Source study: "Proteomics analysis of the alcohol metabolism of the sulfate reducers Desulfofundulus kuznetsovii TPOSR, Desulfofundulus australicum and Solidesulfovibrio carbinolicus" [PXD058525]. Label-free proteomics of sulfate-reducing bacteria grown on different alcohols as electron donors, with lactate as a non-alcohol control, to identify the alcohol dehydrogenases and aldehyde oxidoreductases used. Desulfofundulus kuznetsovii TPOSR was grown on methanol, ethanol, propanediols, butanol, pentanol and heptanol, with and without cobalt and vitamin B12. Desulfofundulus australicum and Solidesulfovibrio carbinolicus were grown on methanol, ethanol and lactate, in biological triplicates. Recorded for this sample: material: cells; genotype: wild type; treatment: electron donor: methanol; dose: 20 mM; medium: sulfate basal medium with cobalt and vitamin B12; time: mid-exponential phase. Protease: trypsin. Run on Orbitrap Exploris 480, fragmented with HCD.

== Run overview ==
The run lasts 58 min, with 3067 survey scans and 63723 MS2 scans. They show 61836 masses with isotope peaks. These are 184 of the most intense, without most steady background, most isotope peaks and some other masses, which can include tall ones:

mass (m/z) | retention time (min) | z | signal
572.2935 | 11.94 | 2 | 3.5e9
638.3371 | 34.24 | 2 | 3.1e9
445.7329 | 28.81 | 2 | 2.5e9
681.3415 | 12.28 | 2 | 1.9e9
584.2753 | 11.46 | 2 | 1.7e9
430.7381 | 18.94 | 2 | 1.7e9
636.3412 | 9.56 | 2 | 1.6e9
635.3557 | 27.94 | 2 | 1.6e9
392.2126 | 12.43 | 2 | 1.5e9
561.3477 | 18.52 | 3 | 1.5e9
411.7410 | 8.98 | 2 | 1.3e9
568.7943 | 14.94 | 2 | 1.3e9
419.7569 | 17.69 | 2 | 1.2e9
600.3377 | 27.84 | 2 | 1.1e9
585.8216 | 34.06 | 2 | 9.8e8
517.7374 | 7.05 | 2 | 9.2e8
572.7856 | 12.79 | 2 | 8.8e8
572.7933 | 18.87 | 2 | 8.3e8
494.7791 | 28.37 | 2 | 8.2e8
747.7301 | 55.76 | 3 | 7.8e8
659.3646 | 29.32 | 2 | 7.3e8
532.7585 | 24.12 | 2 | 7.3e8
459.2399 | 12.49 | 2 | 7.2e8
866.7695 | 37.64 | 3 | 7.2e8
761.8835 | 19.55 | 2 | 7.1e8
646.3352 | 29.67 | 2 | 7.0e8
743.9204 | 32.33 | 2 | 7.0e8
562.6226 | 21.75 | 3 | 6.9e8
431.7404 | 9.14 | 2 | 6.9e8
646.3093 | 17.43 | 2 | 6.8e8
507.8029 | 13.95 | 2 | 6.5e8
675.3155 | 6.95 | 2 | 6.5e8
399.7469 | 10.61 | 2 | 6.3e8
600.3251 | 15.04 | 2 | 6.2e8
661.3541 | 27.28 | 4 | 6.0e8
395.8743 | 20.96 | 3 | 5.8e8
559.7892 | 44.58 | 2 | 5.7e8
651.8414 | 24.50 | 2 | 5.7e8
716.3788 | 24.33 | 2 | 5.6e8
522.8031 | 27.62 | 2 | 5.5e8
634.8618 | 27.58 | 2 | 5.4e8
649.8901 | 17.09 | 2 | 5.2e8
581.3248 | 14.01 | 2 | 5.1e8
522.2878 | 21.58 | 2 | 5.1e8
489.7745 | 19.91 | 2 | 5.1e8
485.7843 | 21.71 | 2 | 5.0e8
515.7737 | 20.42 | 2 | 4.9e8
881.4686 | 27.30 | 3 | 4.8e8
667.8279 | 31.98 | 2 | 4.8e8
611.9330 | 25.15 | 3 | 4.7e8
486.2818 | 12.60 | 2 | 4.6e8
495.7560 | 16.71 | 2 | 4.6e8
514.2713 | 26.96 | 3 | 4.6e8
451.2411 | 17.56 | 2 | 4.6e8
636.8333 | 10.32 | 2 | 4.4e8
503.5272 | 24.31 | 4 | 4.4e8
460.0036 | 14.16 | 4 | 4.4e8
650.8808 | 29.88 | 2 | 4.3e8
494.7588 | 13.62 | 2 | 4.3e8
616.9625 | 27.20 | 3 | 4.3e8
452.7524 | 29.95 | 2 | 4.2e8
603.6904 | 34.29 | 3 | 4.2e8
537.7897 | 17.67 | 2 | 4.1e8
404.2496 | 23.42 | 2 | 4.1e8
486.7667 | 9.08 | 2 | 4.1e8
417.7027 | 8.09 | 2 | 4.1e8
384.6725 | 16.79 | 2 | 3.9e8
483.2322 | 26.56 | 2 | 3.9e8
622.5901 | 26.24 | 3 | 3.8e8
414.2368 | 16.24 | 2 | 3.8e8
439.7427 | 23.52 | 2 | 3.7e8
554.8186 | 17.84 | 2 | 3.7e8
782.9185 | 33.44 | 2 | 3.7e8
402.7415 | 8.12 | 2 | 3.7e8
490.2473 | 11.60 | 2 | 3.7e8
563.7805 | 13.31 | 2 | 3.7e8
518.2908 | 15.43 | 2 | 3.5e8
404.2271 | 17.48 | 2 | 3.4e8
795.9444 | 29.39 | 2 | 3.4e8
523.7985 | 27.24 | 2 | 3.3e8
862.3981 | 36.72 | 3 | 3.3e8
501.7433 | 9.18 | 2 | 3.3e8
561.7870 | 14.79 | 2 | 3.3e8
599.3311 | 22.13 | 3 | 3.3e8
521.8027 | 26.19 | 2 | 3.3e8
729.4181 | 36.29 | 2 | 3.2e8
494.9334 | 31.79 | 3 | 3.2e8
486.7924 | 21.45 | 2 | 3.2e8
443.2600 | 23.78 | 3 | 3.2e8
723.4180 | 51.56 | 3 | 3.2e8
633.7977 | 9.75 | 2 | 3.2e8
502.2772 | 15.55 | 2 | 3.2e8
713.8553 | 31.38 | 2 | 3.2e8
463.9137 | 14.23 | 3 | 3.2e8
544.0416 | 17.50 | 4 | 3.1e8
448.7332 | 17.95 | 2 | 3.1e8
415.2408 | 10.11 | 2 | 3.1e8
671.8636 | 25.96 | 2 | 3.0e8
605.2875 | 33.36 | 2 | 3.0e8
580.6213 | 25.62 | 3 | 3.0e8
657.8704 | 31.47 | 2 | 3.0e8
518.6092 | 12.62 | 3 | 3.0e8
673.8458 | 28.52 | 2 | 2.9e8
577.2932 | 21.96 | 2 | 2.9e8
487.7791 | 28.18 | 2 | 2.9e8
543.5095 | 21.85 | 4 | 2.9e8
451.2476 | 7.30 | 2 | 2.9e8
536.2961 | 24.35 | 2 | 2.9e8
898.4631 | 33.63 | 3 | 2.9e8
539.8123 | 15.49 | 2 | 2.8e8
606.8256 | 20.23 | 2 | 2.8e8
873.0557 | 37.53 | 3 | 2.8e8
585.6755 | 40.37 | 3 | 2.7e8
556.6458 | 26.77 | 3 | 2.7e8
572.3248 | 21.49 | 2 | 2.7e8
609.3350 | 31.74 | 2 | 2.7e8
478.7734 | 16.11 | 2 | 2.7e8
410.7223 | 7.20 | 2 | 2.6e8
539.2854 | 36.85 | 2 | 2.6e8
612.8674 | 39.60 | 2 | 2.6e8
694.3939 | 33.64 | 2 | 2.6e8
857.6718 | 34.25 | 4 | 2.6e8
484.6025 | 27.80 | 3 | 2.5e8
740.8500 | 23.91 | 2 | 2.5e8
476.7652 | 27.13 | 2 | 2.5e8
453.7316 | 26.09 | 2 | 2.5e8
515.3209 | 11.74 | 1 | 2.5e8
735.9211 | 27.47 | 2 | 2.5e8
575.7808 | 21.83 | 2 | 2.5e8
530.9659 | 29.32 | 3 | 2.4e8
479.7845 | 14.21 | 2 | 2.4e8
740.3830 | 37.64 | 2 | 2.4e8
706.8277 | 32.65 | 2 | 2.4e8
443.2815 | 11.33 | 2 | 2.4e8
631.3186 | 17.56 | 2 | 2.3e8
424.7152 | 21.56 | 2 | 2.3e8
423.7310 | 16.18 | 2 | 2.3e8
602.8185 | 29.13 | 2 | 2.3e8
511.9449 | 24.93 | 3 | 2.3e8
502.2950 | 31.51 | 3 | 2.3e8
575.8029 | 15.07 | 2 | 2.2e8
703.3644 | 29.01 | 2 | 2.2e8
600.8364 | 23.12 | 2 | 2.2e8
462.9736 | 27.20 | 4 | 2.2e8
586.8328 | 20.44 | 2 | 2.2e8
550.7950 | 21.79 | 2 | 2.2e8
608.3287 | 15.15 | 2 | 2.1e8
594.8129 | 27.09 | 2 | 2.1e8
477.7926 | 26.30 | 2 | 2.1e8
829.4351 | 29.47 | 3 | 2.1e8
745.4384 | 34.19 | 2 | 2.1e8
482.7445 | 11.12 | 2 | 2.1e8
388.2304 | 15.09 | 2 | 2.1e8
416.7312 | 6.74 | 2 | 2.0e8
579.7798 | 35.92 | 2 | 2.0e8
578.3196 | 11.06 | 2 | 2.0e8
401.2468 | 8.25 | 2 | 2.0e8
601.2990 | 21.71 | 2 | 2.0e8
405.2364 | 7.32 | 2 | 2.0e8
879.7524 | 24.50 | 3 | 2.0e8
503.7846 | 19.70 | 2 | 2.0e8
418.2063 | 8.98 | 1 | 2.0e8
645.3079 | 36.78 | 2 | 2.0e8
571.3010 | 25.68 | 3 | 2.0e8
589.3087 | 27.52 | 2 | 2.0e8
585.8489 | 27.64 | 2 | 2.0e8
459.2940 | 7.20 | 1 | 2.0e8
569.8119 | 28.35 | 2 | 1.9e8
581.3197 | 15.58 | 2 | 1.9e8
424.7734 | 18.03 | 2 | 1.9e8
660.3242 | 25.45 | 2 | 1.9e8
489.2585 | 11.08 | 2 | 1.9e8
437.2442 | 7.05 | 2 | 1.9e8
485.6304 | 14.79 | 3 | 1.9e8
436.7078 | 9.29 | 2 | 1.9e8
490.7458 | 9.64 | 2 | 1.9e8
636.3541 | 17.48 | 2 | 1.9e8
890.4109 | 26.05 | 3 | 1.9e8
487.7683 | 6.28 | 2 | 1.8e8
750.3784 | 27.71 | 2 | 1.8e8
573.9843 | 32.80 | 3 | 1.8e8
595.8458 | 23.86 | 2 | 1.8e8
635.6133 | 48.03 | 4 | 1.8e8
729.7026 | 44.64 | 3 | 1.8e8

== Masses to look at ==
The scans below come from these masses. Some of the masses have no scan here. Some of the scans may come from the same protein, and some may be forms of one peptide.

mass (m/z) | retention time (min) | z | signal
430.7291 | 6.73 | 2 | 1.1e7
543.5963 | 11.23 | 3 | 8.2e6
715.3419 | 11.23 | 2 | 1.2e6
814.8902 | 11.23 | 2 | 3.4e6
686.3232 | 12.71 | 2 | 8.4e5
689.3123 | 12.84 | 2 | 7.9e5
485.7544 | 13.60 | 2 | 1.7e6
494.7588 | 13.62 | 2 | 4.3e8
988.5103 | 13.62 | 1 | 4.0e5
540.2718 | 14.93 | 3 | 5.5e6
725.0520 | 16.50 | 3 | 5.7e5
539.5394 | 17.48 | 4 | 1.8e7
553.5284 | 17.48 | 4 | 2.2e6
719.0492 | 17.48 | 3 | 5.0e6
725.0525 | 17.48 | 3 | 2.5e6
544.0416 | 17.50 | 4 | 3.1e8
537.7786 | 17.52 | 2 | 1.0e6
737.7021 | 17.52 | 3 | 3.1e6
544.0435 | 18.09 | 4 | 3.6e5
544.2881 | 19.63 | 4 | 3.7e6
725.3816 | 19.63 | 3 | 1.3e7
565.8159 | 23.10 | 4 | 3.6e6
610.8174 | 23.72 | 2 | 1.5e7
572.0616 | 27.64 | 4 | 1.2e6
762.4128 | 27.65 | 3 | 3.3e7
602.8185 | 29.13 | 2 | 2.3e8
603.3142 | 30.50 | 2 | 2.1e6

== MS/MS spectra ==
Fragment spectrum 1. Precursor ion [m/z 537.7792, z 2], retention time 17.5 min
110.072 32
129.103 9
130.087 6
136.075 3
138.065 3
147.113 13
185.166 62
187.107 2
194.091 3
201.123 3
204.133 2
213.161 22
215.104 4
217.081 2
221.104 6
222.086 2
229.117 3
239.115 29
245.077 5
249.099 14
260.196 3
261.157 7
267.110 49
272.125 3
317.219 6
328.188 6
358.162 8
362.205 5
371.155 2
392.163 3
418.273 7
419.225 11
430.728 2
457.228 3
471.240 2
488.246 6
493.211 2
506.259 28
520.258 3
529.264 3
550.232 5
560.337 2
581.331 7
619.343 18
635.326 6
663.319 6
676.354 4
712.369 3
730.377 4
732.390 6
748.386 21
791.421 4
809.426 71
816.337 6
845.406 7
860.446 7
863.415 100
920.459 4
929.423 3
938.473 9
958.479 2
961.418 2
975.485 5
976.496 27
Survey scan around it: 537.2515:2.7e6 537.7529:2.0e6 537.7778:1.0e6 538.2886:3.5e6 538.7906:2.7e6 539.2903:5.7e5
Marked peaks: {"147.113": "y1", "260.196": "y2", "560.337": "y5", "732.390": "y7", "860.446": "y9", "430.728": "y9++", "975.485": "y10", "488.246": "y10++", "215.104": "b2", "272.125": "b3", "129.103": "y1-H2O", "130.087": "y1-NH3", "187.107": "a2", "529.264": "p-NH3++"}
Best hit: VDGAGDGDKIK
Posterior probability: 0.85
Alternatives: none of these, probability 0.15

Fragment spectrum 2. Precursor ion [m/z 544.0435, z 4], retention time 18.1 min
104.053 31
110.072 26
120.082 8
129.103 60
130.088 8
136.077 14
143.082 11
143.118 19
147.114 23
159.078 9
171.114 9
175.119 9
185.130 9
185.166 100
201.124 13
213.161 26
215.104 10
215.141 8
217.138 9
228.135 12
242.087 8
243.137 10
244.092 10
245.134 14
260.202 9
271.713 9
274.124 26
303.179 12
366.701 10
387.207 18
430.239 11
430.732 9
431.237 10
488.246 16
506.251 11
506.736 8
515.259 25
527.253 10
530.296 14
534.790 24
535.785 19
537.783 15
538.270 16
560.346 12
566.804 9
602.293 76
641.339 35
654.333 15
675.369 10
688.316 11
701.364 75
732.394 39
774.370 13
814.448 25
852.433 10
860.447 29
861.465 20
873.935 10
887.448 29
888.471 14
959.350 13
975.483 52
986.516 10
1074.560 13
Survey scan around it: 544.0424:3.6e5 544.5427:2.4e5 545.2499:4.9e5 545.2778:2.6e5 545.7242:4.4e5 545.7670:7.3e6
Relative to scan 1, this peptide measures about 1098.60 Da heavier. Recurring here: that scan's y1, y2, y5, y7, y9, y9++, y10 and y10++.
Marked peaks: {"147.114": "y1", "260.202": "y2", "560.346": "y5", "675.369": "y6", "732.394": "y7", "366.701": "y7++", "860.447": "y9", "430.732": "y9++", "975.483": "y10", "488.246": "y10++", "1074.560": "y11", "537.783": "y11++", "430.239": "y13+++", "873.935": "y17++", "654.333": "y19+++", "213.161": "b2", "986.516": "b9", "129.103": "y1-H2O", "130.088": "y1-NH3", "185.166": "a2", "244.092": "int. DGA", "431.237": "y9++ iso1"}
Best hit: VIVDKENSTIVDGAGDGDKIK
Posterior probability: 0.99
Another precursor seems to contribute: AAMLVSPENR (2+, m/z 544.29): b2 143.082, y1 175.119, b3 274.124, b4 387.207, y4 515.259, y5 602.293, y6 701.364, y7 814.448

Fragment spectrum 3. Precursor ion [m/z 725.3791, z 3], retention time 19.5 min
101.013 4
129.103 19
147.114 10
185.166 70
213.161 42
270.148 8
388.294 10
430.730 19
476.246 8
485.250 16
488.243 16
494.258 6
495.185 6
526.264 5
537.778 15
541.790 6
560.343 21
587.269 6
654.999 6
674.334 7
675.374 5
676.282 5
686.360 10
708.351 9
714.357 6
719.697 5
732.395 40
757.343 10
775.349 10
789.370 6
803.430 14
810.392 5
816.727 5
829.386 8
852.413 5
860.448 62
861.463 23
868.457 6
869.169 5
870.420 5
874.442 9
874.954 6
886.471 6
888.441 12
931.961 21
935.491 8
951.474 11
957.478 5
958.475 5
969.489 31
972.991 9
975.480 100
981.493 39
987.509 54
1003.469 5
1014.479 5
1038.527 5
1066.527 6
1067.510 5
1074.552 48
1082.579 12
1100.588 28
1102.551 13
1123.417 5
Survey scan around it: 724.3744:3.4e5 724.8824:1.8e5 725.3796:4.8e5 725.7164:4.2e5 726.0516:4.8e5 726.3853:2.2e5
Relative to scan 2, the neutral mass is about 0.97 Da heavier. Shared peaks include that scan's y6, y7, y9, y9++, y10, y10++, y11 and y11++. Shifted by that mass: that scan's b9 to 987.509.
Marked peaks: {"147.114": "y1", "388.294": "y3", "560.343": "y5", "675.374": "y6", "732.395": "y7", "803.430": "y8", "860.448": "y9", "430.730": "y9++", "975.480": "y10", "488.243": "y10++", "1074.552": "y11", "537.778": "y11++", "810.392": "y16++", "874.442": "y17++", "931.961": "y18++", "981.493": "y19++", "213.161": "b2", "987.509": "b9", "494.258": "b9++", "1100.588": "b10", "686.360": "b13++", "129.103": "y1-H2O", "957.478": "y10-H2O", "972.991": "y19-NH3++", "868.457": "b8-H2O", "969.489": "b9-H2O", "485.250": "b9-H2O++", "1082.579": "b10-H2O", "541.790": "b10-H2O++", "185.166": "a2", "719.697": "p-NH3+++", "958.475": "y10-H2O iso1"}
Best hit: VIVDKEN[Deamidated]STIVDGAGDGDKIK
Posterior probability: 0.90

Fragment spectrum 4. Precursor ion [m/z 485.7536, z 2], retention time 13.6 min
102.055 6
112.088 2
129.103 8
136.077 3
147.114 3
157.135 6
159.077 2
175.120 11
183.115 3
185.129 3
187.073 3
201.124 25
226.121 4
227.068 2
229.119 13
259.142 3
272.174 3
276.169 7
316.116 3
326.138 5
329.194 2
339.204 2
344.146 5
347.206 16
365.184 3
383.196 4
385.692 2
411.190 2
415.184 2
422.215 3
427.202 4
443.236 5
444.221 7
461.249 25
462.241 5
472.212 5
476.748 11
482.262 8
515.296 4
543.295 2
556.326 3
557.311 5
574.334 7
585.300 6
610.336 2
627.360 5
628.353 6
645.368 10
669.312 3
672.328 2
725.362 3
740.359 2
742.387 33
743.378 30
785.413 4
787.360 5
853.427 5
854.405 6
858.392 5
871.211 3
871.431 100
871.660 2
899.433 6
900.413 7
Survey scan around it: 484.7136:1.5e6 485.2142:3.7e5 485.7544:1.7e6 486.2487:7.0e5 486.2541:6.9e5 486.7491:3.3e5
Marked peaks: {"175.120": "y1", "276.169": "y2", "347.206": "y3", "461.249": "y4", "574.334": "y5", "645.368": "y6", "742.387": "y7", "871.431": "y8", "229.119": "b2", "326.138": "b3", "259.142": "y2-NH3", "329.194": "y3-H2O", "443.236": "y4-H2O", "444.221": "y4-NH3", "556.326": "y5-H2O", "557.311": "y5-NH3", "627.360": "y6-H2O", "725.362": "y7-NH3", "853.427": "y8-H2O", "854.405": "y8-NH3", "201.124": "a2", "476.748": "p-H2O++", "157.135": "int. AL-CO", "185.129": "int. AL", "227.068": "int. ED[Dehydrated]", "411.190": "int. ED[Dehydrated]AL", "102.055": "Imm-E", "112.088": "Imm-R-NH3"}
Best hit: VED[Dehydrated]ALNATR
Posterior probability: 0.75
Alternatives: none of these, probability 0.25

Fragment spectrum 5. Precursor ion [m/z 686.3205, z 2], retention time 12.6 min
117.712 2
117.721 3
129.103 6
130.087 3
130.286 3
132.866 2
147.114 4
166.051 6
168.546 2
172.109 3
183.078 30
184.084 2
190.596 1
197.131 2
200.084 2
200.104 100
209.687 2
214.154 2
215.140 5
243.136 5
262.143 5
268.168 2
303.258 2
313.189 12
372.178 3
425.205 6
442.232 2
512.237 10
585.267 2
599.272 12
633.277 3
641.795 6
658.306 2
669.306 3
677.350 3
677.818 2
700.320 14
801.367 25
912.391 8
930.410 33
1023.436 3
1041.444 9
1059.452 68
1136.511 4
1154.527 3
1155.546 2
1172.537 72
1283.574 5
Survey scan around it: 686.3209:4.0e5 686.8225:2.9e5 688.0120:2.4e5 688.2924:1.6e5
Marked peaks: {"147.114": "y1", "262.143": "y2", "425.205": "y3", "512.237": "y4", "599.272": "y5", "700.320": "y6", "801.367": "y7", "930.410": "y8", "1059.452": "y9", "1172.537": "y10", "200.104": "b2", "313.189": "b3", "442.232": "b4", "129.103": "y1-H2O", "130.087": "y1-NH3", "912.391": "y8-H2O", "1041.444": "y9-H2O", "1154.527": "y10-H2O", "1283.574": "y11-NH3", "641.795": "y11-H2O++", "183.078": "b2-NH3", "172.109": "a2", "215.140": "int. IE-CO", "243.136": "int. IE", "372.178": "int. IEE"}
Best hit: AQIEETTSSYDK
Posterior probability: 0.99

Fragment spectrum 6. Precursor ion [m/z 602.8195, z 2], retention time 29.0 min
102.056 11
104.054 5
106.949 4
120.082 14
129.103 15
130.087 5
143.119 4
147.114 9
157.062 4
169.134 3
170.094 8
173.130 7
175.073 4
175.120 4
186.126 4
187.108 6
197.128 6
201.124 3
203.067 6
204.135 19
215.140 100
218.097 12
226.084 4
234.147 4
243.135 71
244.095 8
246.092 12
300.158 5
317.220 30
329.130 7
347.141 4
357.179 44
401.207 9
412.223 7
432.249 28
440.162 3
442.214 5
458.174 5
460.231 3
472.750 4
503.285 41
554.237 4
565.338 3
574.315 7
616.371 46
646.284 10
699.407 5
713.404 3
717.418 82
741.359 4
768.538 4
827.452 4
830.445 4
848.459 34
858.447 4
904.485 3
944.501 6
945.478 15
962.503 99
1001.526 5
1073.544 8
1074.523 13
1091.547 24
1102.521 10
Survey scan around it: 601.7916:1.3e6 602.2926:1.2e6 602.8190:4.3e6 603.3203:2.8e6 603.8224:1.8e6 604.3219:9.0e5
Marked peaks: {"147.114": "y1", "204.135": "y2", "317.220": "y3", "432.249": "y4", "503.285": "y5", "616.371": "y6", "717.418": "y7", "848.459": "y8", "962.503": "y9", "1091.547": "y10", "243.135": "b2", "357.179": "b3", "129.103": "y1-H2O", "130.087": "y1-NH3", "186.126": "y2-H2O", "187.108": "y2-NH3", "699.407": "y7-H2O", "830.445": "y8-H2O", "944.501": "y9-H2O", "945.478": "y9-NH3", "472.750": "y9-H2O++", "1073.544": "y10-H2O", "1074.523": "y10-NH3", "215.140": "a2", "218.097": "int. NM-CO", "226.084": "int. EN-H2O", "244.095": "int. EN", "246.092": "int. NM", "300.158": "int. LAD", "329.130": "int. NMT-H2O", "347.141": "int. NMT", "401.207": "int. TLAD", "102.056": "Imm-E", "104.054": "Imm-M"}
Best hit: LENMTLADLGK
Posterior probability: 0.99

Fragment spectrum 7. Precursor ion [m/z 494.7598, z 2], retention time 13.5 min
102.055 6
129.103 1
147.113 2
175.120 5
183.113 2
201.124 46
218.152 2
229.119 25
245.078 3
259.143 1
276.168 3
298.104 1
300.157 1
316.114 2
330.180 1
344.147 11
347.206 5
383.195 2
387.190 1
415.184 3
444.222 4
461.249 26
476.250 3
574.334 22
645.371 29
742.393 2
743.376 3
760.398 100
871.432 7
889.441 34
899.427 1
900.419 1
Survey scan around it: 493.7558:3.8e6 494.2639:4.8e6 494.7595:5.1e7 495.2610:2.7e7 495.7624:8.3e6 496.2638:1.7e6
Marked peaks: {"175.120": "y1", "276.168": "y2", "347.206": "y3", "461.249": "y4", "574.334": "y5", "645.371": "y6", "760.398": "y7", "889.441": "y8", "229.119": "b2", "344.147": "b3", "415.184": "b4", "259.143": "y2-NH3", "330.180": "y3-NH3", "444.222": "y4-NH3", "742.393": "y7-H2O", "743.376": "y7-NH3", "871.432": "y8-H2O", "201.124": "a2", "387.190": "a4", "245.078": "int. ED", "298.104": "int. EDA-H2O", "300.157": "int. DAL", "316.114": "int. EDA", "102.055": "Imm-E"}
Best hit: VEDALNATR
Posterior probability: 0.99

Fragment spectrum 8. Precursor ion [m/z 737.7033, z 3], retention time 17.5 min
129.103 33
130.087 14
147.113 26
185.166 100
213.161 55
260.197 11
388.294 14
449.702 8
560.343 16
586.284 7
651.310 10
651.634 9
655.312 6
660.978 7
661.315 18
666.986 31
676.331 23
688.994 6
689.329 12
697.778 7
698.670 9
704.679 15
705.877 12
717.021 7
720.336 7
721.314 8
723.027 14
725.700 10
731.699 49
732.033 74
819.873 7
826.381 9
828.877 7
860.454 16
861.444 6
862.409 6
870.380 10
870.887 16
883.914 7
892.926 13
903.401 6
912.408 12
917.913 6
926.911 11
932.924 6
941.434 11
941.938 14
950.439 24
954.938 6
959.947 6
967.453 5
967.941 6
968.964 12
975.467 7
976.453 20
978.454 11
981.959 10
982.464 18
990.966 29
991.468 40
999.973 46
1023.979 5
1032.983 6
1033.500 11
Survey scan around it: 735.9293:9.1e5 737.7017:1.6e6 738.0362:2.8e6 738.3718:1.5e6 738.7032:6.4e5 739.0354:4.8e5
Against scan 2, the neutral mass is about 37.94 Da heavier. Recurring here: that scan's b2, y1, y2, y5 and y9. Moved by the same mass, divided by the ion's charge: scan 2's y17++ to 892.926, y19+++ to 666.986.
Marked peaks: {"147.113": "y1", "260.197": "y2", "388.294": "y3", "560.343": "y5", "860.454": "y9", "828.877": "y16++", "892.926": "y17++", "950.439": "y18++", "999.973": "y19++", "666.986": "y19+++", "704.679": "y20+++", "213.161": "b2", "676.331": "b12++", "826.381": "b16++", "912.408": "b18++", "976.453": "b19++", "129.103": "y1-H2O", "130.087": "y1-NH3", "819.873": "y16-H2O++", "883.914": "y17-H2O++", "941.434": "y18-H2O++", "990.966": "y19-H2O++", "991.468": "y19-NH3++", "903.401": "b18-H2O++", "967.453": "b19-H2O++", "967.941": "b19-NH3++", "185.166": "a2", "731.699": "p-H2O+++", "732.033": "p-NH3+++", "941.938": "y18-H2O++ iso1"}
Best hit: VIVDKENSTIVDGAGDGDKIK and a calcium ion in place of two protons (+37.947 Da), position not fixed by the fragments
Posterior probability: 0.90

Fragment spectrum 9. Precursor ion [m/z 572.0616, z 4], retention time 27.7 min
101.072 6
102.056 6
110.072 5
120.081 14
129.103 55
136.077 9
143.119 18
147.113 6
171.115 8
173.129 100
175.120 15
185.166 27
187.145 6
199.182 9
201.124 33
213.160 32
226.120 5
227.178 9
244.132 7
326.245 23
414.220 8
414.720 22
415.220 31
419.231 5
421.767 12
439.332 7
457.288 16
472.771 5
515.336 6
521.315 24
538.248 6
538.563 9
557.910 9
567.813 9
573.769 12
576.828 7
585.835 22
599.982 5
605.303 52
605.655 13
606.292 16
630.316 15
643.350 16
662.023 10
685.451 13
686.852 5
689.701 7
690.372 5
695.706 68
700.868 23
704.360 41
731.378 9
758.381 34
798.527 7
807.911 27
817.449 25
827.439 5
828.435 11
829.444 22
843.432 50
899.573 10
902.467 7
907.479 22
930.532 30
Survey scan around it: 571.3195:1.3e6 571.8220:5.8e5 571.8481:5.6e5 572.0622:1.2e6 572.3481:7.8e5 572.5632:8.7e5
Marked peaks: {"175.120": "y1", "421.767": "y7++", "457.288": "y8++", "521.315": "y9++", "585.835": "y10++", "643.350": "y11++", "700.868": "y12++", "758.381": "y13++", "807.911": "y14++", "843.432": "y15++", "907.479": "y16++", "662.023": "y18+++", "695.706": "y19+++", "201.124": "b2", "576.828": "y10-H2O++", "173.129": "a2", "143.119": "int. GI-CO", "171.115": "int. GI", "185.166": "int. IV-CO", "213.160": "int. IV", "101.072": "Imm-Q", "102.056": "Imm-E"}
Best hit: SLTGIKAVDDDEQAGIEIVRR
Posterior probability: 0.99

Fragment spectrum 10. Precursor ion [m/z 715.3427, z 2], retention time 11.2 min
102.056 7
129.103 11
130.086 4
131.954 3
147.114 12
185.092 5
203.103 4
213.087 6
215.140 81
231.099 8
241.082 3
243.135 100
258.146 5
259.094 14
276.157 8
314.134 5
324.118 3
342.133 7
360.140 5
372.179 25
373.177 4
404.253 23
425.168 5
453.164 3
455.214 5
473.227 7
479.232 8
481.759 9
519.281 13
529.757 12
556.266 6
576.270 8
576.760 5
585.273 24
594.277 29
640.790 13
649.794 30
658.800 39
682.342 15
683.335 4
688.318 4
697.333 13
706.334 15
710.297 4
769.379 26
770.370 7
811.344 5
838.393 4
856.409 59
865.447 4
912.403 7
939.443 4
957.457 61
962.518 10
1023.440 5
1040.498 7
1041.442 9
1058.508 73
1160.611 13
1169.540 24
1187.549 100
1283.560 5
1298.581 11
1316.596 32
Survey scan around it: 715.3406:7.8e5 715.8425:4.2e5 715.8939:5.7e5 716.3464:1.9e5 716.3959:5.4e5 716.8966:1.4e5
Marked peaks: {"147.114": "y1", "276.157": "y2", "404.253": "y3", "519.281": "y4", "682.342": "y5", "769.379": "y6", "856.409": "y7", "957.457": "y8", "479.232": "y8++", "1058.508": "y9", "529.757": "y9++", "1187.549": "y10", "594.277": "y10++", "1316.596": "y11", "658.800": "y11++", "243.135": "b2", "372.179": "b3", "473.227": "b4", "1283.560": "b11", "129.103": "y1-H2O", "130.086": "y1-NH3", "258.146": "y2-H2O", "838.393": "y7-H2O", "939.443": "y8-H2O", "1040.498": "y9-H2O", "1169.540": "y10-H2O", "585.273": "y10-H2O++", "1298.581": "y11-H2O", "649.794": "y11-H2O++", "455.214": "b4-H2O", "556.266": "b5-H2O", "215.140": "a2", "706.334": "p-H2O++", "185.092": "int. TT-H2O", "203.103": "int. TT", "213.087": "int. ET-H2O", "231.099": "int. ET", "241.082": "int. EE-H2O", "259.094": "int. EE", "342.133": "int. EET-H2O", "360.140": "int. EET", "453.164": "int. SSYD", "102.056": "Imm-E"}
Best hit: IEETTSSYDKEK
Posterior probability: 0.99

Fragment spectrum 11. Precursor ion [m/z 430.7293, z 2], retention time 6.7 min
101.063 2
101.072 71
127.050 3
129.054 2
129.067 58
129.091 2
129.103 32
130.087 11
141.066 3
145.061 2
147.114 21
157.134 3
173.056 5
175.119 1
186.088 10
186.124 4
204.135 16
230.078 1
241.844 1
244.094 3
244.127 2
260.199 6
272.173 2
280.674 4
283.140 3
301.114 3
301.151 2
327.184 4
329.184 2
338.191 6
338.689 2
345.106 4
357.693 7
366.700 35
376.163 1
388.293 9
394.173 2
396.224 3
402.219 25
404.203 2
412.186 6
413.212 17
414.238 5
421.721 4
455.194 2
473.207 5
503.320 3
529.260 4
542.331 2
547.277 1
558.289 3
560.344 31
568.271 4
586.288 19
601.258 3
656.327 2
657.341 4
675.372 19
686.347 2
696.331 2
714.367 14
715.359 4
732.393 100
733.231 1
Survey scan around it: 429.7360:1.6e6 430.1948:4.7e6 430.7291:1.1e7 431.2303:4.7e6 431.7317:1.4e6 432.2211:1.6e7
Against scan 1, this peptide measures about 214.10 Da lighter. The peaks in common include scan 1's y1, y2, y5 and y7.
Marked peaks: {"147.114": "y1", "260.199": "y2", "388.293": "y3", "503.320": "y4", "560.344": "y5", "280.674": "y5++", "675.372": "y6", "338.191": "y6++", "732.393": "y7", "366.700": "y7++", "402.219": "y8++", "129.067": "b2", "186.088": "b3", "301.114": "b4", "601.258": "b7", "129.103": "y1-H2O", "130.087": "y1-NH3", "542.331": "y5-H2O", "329.184": "y6-H2O++", "715.359": "y7-NH3", "357.693": "y7-H2O++", "696.331": "b8-H2O", "101.072": "a2", "421.721": "p-H2O++", "145.061": "int. GD-CO", "173.056": "int. GD", "230.078": "int. GDG", "244.094": "int. AGD", "301.151": "int. GDK", "345.106": "int. GDGD", "414.238": "int. GDKI"}
Best hit: GAGDGDKIK
Posterior probability: 0.99

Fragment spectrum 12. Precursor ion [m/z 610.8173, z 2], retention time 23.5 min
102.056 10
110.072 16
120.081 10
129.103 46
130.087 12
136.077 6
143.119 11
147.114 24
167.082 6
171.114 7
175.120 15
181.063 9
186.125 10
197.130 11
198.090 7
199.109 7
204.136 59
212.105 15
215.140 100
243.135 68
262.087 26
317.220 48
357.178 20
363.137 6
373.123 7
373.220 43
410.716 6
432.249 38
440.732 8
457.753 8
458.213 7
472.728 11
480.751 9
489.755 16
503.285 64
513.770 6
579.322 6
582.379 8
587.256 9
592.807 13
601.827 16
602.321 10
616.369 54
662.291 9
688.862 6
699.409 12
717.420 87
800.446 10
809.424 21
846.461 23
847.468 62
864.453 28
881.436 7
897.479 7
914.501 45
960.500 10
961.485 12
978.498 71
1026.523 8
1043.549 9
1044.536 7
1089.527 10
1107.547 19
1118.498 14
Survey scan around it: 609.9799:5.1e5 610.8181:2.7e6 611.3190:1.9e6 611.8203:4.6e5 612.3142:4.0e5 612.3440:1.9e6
Compared with scan 6, this peptide measures about 16.00 Da heavier. Recurring here: scan 6's b3, y1, y2, y3, y4, y5, y6 and y7. Shifted by that mass: that scan's y8 to 864.453, y9 to 978.498, y10 to 1107.547.
Marked peaks: {"147.114": "y1", "204.136": "y2", "317.220": "y3", "432.249": "y4", "503.285": "y5", "616.369": "y6", "717.420": "y7", "864.453": "y8", "978.498": "y9", "489.755": "y9++", "1107.547": "y10", "243.135": "b2", "357.178": "b3", "129.103": "y1-H2O", "130.087": "y1-NH3", "186.125": "y2-H2O", "699.409": "y7-H2O", "914.501": "y9-CH4SO", "457.753": "y9-CH4SO++", "480.751": "y9-H2O++", "1043.549": "y10-CH4SO", "1089.527": "y10-H2O", "587.256": "b5-H2O", "215.140": "a2", "143.119": "int. LG-CO", "171.114": "int. LG", "262.087": "int. NM[Oxidation]", "363.137": "int. NM[Oxidation]T", "102.056": "Imm-E"}
Best hit: LENM[Oxidation]TLADLGK
Posterior probability: 0.99

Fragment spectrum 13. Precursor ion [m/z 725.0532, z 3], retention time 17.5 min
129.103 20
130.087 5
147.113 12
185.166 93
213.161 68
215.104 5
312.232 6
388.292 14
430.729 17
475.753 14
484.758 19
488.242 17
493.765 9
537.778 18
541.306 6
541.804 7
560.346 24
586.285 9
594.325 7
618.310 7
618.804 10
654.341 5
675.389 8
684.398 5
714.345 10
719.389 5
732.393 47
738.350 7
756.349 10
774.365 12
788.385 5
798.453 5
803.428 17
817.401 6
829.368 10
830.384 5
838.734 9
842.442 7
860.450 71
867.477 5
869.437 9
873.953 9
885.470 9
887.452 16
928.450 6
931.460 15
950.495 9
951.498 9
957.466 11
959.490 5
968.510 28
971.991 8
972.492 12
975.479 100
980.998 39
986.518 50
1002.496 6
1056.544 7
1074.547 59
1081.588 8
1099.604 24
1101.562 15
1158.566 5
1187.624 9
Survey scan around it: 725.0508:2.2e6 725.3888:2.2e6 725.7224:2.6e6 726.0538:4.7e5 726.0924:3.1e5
The same neutral mass as scan 2, in a different charge state. Shared peaks include scan 2's y7, y9, y9++, y10, y10++, y11, y11++ and y17++.
Marked peaks: {"147.113": "y1", "388.292": "y3", "560.346": "y5", "732.393": "y7", "803.428": "y8", "860.450": "y9", "430.729": "y9++", "975.479": "y10", "488.242": "y10++", "1074.547": "y11", "537.778": "y11++", "1187.624": "y12", "594.325": "y12++", "873.953": "y17++", "931.460": "y18++", "980.998": "y19++", "213.161": "b2", "312.232": "b3", "684.398": "b6", "885.470": "b8", "986.518": "b9", "493.765": "b9++", "1099.604": "b10", "129.103": "y1-H2O", "130.087": "y1-NH3", "842.442": "y9-H2O", "1056.544": "y11-H2O", "971.991": "y19-H2O++", "972.492": "y19-NH3++", "968.510": "b9-H2O", "484.758": "b9-H2O++", "1081.588": "b10-H2O", "541.306": "b10-H2O++", "185.166": "a2", "215.104": "int. VD", "541.804": "b10-H2O++ iso1"}
Best hit: VIVDKENSTIVDGAGDGDKIK
Posterior probability: 0.99

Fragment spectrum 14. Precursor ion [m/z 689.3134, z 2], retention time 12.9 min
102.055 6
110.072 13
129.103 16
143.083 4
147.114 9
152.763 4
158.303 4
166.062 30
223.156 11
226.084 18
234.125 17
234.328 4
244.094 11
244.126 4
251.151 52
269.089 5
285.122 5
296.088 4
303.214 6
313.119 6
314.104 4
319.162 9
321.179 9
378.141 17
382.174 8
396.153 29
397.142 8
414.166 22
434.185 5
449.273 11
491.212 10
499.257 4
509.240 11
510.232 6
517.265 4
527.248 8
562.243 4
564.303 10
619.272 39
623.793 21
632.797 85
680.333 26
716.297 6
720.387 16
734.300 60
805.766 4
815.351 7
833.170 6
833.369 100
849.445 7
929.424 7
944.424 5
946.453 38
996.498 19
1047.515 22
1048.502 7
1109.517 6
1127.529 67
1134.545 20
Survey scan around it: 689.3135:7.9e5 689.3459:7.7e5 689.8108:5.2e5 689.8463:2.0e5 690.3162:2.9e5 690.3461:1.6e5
Marked peaks: {"147.114": "y1", "319.162": "y3", "491.212": "y5", "619.272": "y7", "734.300": "y8", "833.369": "y9", "946.453": "y10", "244.094": "b2", "129.103": "y1-H2O", "815.351": "y9-H2O", "929.424": "y10-NH3", "226.084": "b2-H2O", "313.119": "b3-H2O", "314.104": "b3-NH3", "414.166": "b4-H2O", "527.248": "b5-H2O", "102.055": "a1"}
Best hit: ENSTIVDGAGDGDK
Posterior probability: 0.99

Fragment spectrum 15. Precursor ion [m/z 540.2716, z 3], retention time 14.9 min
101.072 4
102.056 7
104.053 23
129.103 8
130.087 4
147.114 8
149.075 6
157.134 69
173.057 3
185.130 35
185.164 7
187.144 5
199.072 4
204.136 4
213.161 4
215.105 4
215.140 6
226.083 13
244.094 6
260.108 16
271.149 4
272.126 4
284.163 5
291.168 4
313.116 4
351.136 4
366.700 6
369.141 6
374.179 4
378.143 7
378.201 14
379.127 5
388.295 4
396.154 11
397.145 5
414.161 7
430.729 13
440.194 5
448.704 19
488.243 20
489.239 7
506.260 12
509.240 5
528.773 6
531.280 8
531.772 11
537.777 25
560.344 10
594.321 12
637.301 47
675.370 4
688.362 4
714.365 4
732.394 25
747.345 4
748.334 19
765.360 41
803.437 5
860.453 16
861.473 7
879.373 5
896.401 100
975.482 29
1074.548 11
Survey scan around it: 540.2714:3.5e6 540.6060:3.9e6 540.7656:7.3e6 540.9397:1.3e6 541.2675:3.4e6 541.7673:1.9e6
Against scan 14, this peptide measures about 241.18 Da heavier. Shared peaks include that scan's b2 and y1. Shifted by that mass: that scan's y3 to 560.344 (y5 here), y5 to 732.394 (y7 here), y7 to 860.453 (y9 here), y8 to 975.482 (y10 here), y9 to 1074.548 (y11 here).
Marked peaks: {"147.114": "y1", "388.295": "y3", "560.344": "y5", "675.370": "y6", "732.394": "y7", "366.700": "y7++", "803.437": "y8", "860.453": "y9", "430.729": "y9++", "975.482": "y10", "488.243": "y10++", "1074.548": "y11", "537.777": "y11++", "594.321": "y12++", "688.362": "y14++", "244.094": "b2", "129.103": "y1-H2O", "130.087": "y1-NH3", "528.773": "y11-H2O++", "226.083": "b2-H2O", "313.116": "b3-H2O", "414.161": "b4-H2O", "102.056": "a1", "272.126": "int. VDG"}
Best hit: ENSTIVDGAGDGDKIK
Posterior probability: 0.99
Another precursor seems to contribute: AIMQMQSSGK (2+, m/z 540.77): b2 185.130, y2 204.136, y3 291.168, y4 378.201, y5 506.260, y6 637.301, y7 765.360, y8 896.401

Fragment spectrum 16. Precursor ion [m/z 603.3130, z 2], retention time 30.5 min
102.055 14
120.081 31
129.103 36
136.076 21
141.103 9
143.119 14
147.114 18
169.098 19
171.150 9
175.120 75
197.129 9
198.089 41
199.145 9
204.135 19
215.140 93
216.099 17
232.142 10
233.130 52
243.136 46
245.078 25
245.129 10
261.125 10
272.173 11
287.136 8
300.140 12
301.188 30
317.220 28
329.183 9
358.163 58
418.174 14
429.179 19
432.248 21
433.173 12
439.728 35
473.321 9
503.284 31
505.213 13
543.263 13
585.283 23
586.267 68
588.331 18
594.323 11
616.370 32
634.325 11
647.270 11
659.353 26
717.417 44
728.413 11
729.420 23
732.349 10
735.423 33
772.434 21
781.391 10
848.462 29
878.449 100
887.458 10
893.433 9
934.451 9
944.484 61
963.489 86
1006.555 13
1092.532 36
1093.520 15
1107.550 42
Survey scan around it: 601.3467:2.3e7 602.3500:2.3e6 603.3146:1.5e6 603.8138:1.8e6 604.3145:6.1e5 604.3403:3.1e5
Compared with scan 6, this peptide measures about 0.99 Da heavier. Shared peaks include that scan's y1, y2, y3, y4, y5, y6, y7 and y8. Moved by the same mass: that scan's b3 to 358.163, y9 to 963.489, y10 to 1092.532.
Marked peaks: {"147.114": "y1", "204.135": "y2", "317.220": "y3", "432.248": "y4", "503.284": "y5", "616.370": "y6", "717.417": "y7", "848.462": "y8", "963.489": "y9", "1092.532": "y10", "243.136": "b2", "358.163": "b3", "129.103": "y1-H2O", "215.140": "a2", "102.055": "Imm-E"}
Best hit: LEN[Deamidated]MTLADLGK
Posterior probability: 0.99

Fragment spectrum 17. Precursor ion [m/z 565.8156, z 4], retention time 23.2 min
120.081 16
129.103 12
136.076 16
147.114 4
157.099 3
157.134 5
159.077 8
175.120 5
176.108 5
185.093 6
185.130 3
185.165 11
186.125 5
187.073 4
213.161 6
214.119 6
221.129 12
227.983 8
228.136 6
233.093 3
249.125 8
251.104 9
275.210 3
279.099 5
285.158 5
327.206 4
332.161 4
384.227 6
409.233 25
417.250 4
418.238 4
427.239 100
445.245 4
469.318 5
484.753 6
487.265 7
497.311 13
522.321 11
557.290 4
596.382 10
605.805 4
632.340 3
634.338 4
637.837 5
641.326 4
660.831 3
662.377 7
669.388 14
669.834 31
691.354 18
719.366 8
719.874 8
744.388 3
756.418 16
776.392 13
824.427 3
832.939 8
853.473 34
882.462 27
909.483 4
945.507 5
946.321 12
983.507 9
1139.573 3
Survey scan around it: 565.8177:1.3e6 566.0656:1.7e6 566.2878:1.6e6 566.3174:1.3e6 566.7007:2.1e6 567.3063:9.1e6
Marked peaks: {"147.114": "y1", "275.210": "y2", "909.483": "y7", "1139.573": "y9", "605.805": "y10++", "641.326": "y11++", "669.834": "y12++", "719.366": "y13++", "776.392": "y14++", "832.939": "y15++", "882.462": "y16++", "213.161": "b2", "327.206": "b4", "497.311": "b6", "596.382": "b7", "129.103": "y1-H2O", "637.837": "y12-CH4SO++", "660.831": "y12-H2O++", "824.427": "y15-NH3++", "185.165": "a2", "469.318": "a6", "214.119": "int. VGG", "228.136": "int. GVA", "285.158": "int. GGVA", "384.227": "int. INVG", "719.874": "y13++ iso1"}
Best hit: IVGGVAVINVGAATETEM[Oxidation]KEKK
Posterior probability: 0.99
Another precursor seems to contribute: YDPSFLPHR (2+, m/z 566.29): y1 175.120, b2 279.099, y3 409.233, y4 522.321, y5 669.388, y6 756.418, y7 853.473

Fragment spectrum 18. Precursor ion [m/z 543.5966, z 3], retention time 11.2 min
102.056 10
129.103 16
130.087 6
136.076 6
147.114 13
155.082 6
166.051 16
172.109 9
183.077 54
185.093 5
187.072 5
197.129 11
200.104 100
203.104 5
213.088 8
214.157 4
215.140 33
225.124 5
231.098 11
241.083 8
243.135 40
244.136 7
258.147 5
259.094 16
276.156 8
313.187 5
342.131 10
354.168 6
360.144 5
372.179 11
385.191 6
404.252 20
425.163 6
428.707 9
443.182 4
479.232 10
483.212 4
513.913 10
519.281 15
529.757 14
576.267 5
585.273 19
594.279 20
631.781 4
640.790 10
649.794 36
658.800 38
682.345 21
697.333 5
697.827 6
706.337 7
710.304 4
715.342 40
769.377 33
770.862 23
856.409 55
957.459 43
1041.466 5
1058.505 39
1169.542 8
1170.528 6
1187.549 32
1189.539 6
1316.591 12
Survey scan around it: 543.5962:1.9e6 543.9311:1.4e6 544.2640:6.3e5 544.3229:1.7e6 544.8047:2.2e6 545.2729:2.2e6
Relative to scan 10, the neutral mass is about 199.10 Da heavier. The two peak together, so the shorter may have broken off the longer in the ion source. The peaks in common include that scan's y8, y8++, y9, y9++, y10, y10++, y11 and y11++.
Marked peaks: {"147.114": "y1", "276.156": "y2", "404.252": "y3", "519.281": "y4", "682.345": "y5", "769.377": "y6", "385.191": "y6++", "856.409": "y7", "428.707": "y7++", "957.459": "y8", "479.232": "y8++", "1058.505": "y9", "529.757": "y9++", "1187.549": "y10", "594.279": "y10++", "1316.591": "y11", "658.800": "y11++", "715.342": "y12++", "200.104": "b2", "313.187": "b3", "129.103": "y1-H2O", "130.087": "y1-NH3", "258.147": "y2-H2O", "1169.542": "y10-H2O", "1170.528": "y10-NH3", "585.273": "y10-H2O++", "649.794": "y11-H2O++", "706.337": "y12-H2O++", "770.862": "y13-NH3++", "183.077": "b2-NH3", "172.109": "a2", "185.093": "int. TT-H2O", "203.104": "int. TT", "213.088": "int. ET-H2O", "215.140": "int. IE-CO", "225.124": "int. IE-H2O", "231.098": "int. ET", "241.083": "int. EE-H2O", "243.135": "int. IE", "259.094": "int. EE", "342.131": "int. EET-H2O", "354.168": "int. IEE-H2O", "360.144": "int. EET", "372.179": "int. IEE", "102.056": "Imm-E", "136.076": "Imm-Y"}
Best hit: AQIEETTSSYDKEK
Posterior probability: 0.99

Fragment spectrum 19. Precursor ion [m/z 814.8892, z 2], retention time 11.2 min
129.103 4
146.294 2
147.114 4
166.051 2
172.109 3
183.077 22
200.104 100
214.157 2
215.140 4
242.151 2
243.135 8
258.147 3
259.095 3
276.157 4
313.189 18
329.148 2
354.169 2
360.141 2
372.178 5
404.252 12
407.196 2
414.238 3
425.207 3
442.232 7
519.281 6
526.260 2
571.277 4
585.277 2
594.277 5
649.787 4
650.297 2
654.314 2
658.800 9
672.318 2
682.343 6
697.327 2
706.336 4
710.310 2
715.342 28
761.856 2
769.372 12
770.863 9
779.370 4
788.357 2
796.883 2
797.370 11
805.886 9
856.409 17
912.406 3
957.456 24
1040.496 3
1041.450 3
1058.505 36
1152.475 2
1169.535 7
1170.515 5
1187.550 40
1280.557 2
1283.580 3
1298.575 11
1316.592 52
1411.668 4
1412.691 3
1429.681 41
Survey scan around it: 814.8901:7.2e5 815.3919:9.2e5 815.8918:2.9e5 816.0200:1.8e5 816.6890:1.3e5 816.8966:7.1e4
Same neutral mass as scan 18, in a different charge state and at about the same time. The peaks in common include scan 18's y7, y8, y9, y10, y10++, y11, y11++ and y12++.
Marked peaks: {"147.114": "y1", "276.157": "y2", "404.252": "y3", "519.281": "y4", "682.343": "y5", "769.372": "y6", "856.409": "y7", "957.456": "y8", "1058.505": "y9", "1187.550": "y10", "594.277": "y10++", "1316.592": "y11", "658.800": "y11++", "1429.681": "y12", "715.342": "y12++", "779.370": "y13++", "200.104": "b2", "313.189": "b3", "442.232": "b4", "571.277": "b5", "672.318": "b6", "129.103": "y1-H2O", "258.147": "y2-H2O", "1040.496": "y9-H2O", "1169.535": "y10-H2O", "1170.515": "y10-NH3", "585.277": "y10-H2O++", "1298.575": "y11-H2O", "1411.668": "y12-H2O", "706.336": "y12-H2O++", "770.863": "y13-NH3++", "183.077": "b2-NH3", "425.207": "b4-NH3", "654.314": "b6-H2O", "172.109": "a2", "414.238": "a4", "805.886": "p-H2O++", "214.157": "int. QI-CO", "215.140": "int. IE-CO", "242.151": "int. QI", "243.135": "int. IE", "259.095": "int. EE", "354.169": "int. IEE-H2O", "360.141": "int. EET", "372.178": "int. IEE", "407.196": "int. YDK"}
Best hit: AQIEETTSSYDKEK
Posterior probability: 0.99

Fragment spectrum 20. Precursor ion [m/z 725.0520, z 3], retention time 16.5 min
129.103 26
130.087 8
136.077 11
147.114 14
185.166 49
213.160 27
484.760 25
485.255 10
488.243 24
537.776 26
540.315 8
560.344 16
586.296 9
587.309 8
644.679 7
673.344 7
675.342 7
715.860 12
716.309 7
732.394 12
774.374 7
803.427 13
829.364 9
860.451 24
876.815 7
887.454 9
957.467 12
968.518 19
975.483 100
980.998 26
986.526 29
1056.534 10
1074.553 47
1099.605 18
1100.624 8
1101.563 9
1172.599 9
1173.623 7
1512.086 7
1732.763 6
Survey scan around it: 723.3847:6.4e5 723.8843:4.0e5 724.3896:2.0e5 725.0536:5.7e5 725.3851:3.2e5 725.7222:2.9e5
The same precursor as scan 13. Recurring here: that scan's y7, y8, y9, y10, y10++, y11, y11++ and y19++.
Marked peaks: {"147.114": "y1", "560.344": "y5", "732.394": "y7", "803.427": "y8", "860.451": "y9", "975.483": "y10", "488.243": "y10++", "1074.553": "y11", "537.776": "y11++", "980.998": "y19++", "213.160": "b2", "986.526": "b9", "1099.605": "b10", "957.467": "b19++", "129.103": "y1-H2O", "130.087": "y1-NH3", "1056.534": "y11-H2O", "968.518": "b9-H2O", "484.760": "b9-H2O++", "485.255": "b9-NH3++", "185.166": "a2"}
Best hit: VIVDKENSTIVDGAGDGDKIK
Posterior probability: 0.99

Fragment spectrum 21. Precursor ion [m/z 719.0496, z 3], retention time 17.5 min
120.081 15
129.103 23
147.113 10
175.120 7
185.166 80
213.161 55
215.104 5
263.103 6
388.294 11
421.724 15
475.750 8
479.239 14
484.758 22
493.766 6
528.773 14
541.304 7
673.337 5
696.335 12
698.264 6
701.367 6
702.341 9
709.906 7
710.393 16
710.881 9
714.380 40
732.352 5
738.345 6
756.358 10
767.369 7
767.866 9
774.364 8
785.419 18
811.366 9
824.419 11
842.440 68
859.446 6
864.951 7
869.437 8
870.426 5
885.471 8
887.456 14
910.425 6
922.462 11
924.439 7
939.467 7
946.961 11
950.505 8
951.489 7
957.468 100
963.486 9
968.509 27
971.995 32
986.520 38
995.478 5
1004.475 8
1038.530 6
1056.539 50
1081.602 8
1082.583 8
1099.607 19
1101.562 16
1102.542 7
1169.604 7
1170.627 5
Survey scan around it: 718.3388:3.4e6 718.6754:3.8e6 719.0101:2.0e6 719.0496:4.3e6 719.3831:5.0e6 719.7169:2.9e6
Marked peaks: {"147.113": "y1", "388.294": "y3", "714.380": "y7", "785.419": "y8", "842.440": "y9", "421.724": "y9++", "957.468": "y10", "479.239": "y10++", "1056.539": "y11", "528.773": "y11++", "864.951": "y17++", "922.462": "y18++", "971.995": "y19++", "213.161": "b2", "885.471": "b8", "986.520": "b9", "493.766": "b9++", "1099.607": "b10", "129.103": "y1-H2O", "939.467": "y10-H2O", "1038.530": "y11-H2O", "963.486": "y19-NH3++", "968.509": "b9-H2O", "484.758": "b9-H2O++", "1081.602": "b10-H2O", "1082.583": "b10-NH3", "541.304": "b10-H2O++", "185.166": "a2", "215.104": "int. VD"}
Best hit: VIVDKENSTIVDGAGD[Dehydrated]GDKIK
Posterior probability: 0.45
Alternatives: VIVDKENSTIVDGAGDGD[Dehydrated]KIK, probability 0.45
The peaks do not settle the modification site.

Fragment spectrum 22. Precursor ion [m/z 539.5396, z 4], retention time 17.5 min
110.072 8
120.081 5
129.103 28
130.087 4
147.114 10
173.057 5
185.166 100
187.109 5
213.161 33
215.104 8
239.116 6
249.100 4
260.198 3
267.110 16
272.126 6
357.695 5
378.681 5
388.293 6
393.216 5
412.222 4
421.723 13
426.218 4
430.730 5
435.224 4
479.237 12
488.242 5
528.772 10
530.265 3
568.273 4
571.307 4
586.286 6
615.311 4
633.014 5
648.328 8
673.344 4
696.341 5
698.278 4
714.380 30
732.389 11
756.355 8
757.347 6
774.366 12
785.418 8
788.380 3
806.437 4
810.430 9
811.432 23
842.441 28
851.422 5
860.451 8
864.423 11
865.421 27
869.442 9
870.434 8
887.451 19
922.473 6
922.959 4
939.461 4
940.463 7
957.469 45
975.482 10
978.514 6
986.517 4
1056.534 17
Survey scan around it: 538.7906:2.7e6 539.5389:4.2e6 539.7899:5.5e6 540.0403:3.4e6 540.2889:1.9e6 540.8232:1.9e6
Marked peaks: none
Best hit: unassigned

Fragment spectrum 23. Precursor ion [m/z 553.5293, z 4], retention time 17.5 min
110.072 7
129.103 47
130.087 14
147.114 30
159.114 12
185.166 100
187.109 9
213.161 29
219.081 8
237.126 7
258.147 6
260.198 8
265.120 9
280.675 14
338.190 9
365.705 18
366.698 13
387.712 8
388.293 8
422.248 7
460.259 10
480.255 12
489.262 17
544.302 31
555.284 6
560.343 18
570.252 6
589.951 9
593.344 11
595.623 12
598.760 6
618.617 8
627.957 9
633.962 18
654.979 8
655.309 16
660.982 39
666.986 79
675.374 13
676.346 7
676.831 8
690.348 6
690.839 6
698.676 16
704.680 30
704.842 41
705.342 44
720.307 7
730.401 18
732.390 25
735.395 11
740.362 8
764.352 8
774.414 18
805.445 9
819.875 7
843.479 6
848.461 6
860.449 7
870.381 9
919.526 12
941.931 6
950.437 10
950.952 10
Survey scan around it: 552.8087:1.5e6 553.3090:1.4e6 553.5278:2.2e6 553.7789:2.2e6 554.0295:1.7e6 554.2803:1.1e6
Same neutral mass as scan 8, in a different charge state and at about the same time. A modification may sit on another residue here, which would move the fragments between the two sites. Recurring here: scan 8's y1, y2, y3, y5, y9, y18++, y19+++ and y20+++.
Marked peaks: {"147.114": "y1", "260.198": "y2", "388.293": "y3", "560.343": "y5", "280.675": "y5++", "675.374": "y6", "338.190": "y6++", "732.390": "y7", "366.698": "y7++", "860.449": "y9", "764.352": "y15++", "595.623": "y17+++", "950.437": "y18++", "633.962": "y18+++", "666.986": "y19+++", "704.680": "y20+++", "213.161": "b2", "704.842": "b13++", "740.362": "b14++", "129.103": "y1-H2O", "130.087": "y1-NH3", "655.309": "y13-NH3++", "819.875": "y16-H2O++", "941.931": "y18-NH3++", "185.166": "a2", "258.147": "int. KE", "705.342": "b13++ iso1"}
Best hit: VIVDKENSTIVDGAGDGDKIK with a calcium ion in place of two protons (+37.947 Da) (unlocalised)
Posterior probability: 0.90

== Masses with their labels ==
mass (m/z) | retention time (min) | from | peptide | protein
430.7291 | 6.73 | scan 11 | GAGDGDKIK | groL
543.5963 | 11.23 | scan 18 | AQIEETTSSYDKEK | groL
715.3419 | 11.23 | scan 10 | IEETTSSYDKEK | groL
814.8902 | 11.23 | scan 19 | AQIEETTSSYDKEK | groL
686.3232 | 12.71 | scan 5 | AQIEETTSSYDK | groL
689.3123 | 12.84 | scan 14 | ENSTIVDGAGDGDK | groL
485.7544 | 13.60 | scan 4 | VED[Dehydrated]ALNATR (uncertain) | groL, if the peptide is right
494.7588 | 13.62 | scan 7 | VEDALNATR | groL
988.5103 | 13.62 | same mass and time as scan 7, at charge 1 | VEDALNATR | groL
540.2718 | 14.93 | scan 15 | ENSTIVDGAGDGDKIK | groL
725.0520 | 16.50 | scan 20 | VIVDKENSTIVDGAGDGDKIK | groL
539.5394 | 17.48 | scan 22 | no label | -
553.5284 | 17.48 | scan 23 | VIVDKENSTIVDGAGDGDKIK with a calcium ion in place of two protons (+37.947 Da) (unlocalised) | groL
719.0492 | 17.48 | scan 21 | VIVDKENSTIVDGAGD[Dehydrated]GDKIK (site uncertain) | groL
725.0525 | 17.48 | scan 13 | VIVDKENSTIVDGAGDGDKIK | groL
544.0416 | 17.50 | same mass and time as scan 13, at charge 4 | VIVDKENSTIVDGAGDGDKIK | groL
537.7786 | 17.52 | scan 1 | VDGAGDGDKIK | groL
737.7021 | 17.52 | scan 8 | VIVDKENSTIVDGAGDGDKIK plus a calcium ion in place of two protons (+37.947 Da), site not determined | groL
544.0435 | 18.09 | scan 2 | VIVDKENSTIVDGAGDGDKIK | groL
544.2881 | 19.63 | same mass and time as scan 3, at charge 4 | VIVDKEN[Deamidated]STIVDGAGDGDKIK | groL
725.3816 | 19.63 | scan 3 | VIVDKEN[Deamidated]STIVDGAGDGDKIK | groL
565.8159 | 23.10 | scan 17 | IVGGVAVINVGAATETEM[Oxidation]KEKK | groL
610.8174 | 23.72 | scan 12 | LENM[Oxidation]TLADLGK | groL
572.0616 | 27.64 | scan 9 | SLTGIKAVDDDEQAGIEIVRR | groL
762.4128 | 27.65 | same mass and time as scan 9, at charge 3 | SLTGIKAVDDDEQAGIEIVRR | groL
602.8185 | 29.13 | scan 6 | LENMTLADLGK | groL
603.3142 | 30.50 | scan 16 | LEN[Deamidated]MTLADLGK | groL

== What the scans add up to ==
- Scans 1, 2, 3, 5, 6, 7, 8, 9, 10, 11, 12, 13, 14, 15, 16, 17, 18, 19, 20, 21 and 23: 12 peptides of Chaperonin GroEL (groL, A0A4V0YRB5, Solidesulfovibrio carbinolicus). These scans cover residues 309-319, 323-343, 351-364, 372-393, 396-404 and 425-445 of its 546 residues. Scan 4 may belong here too.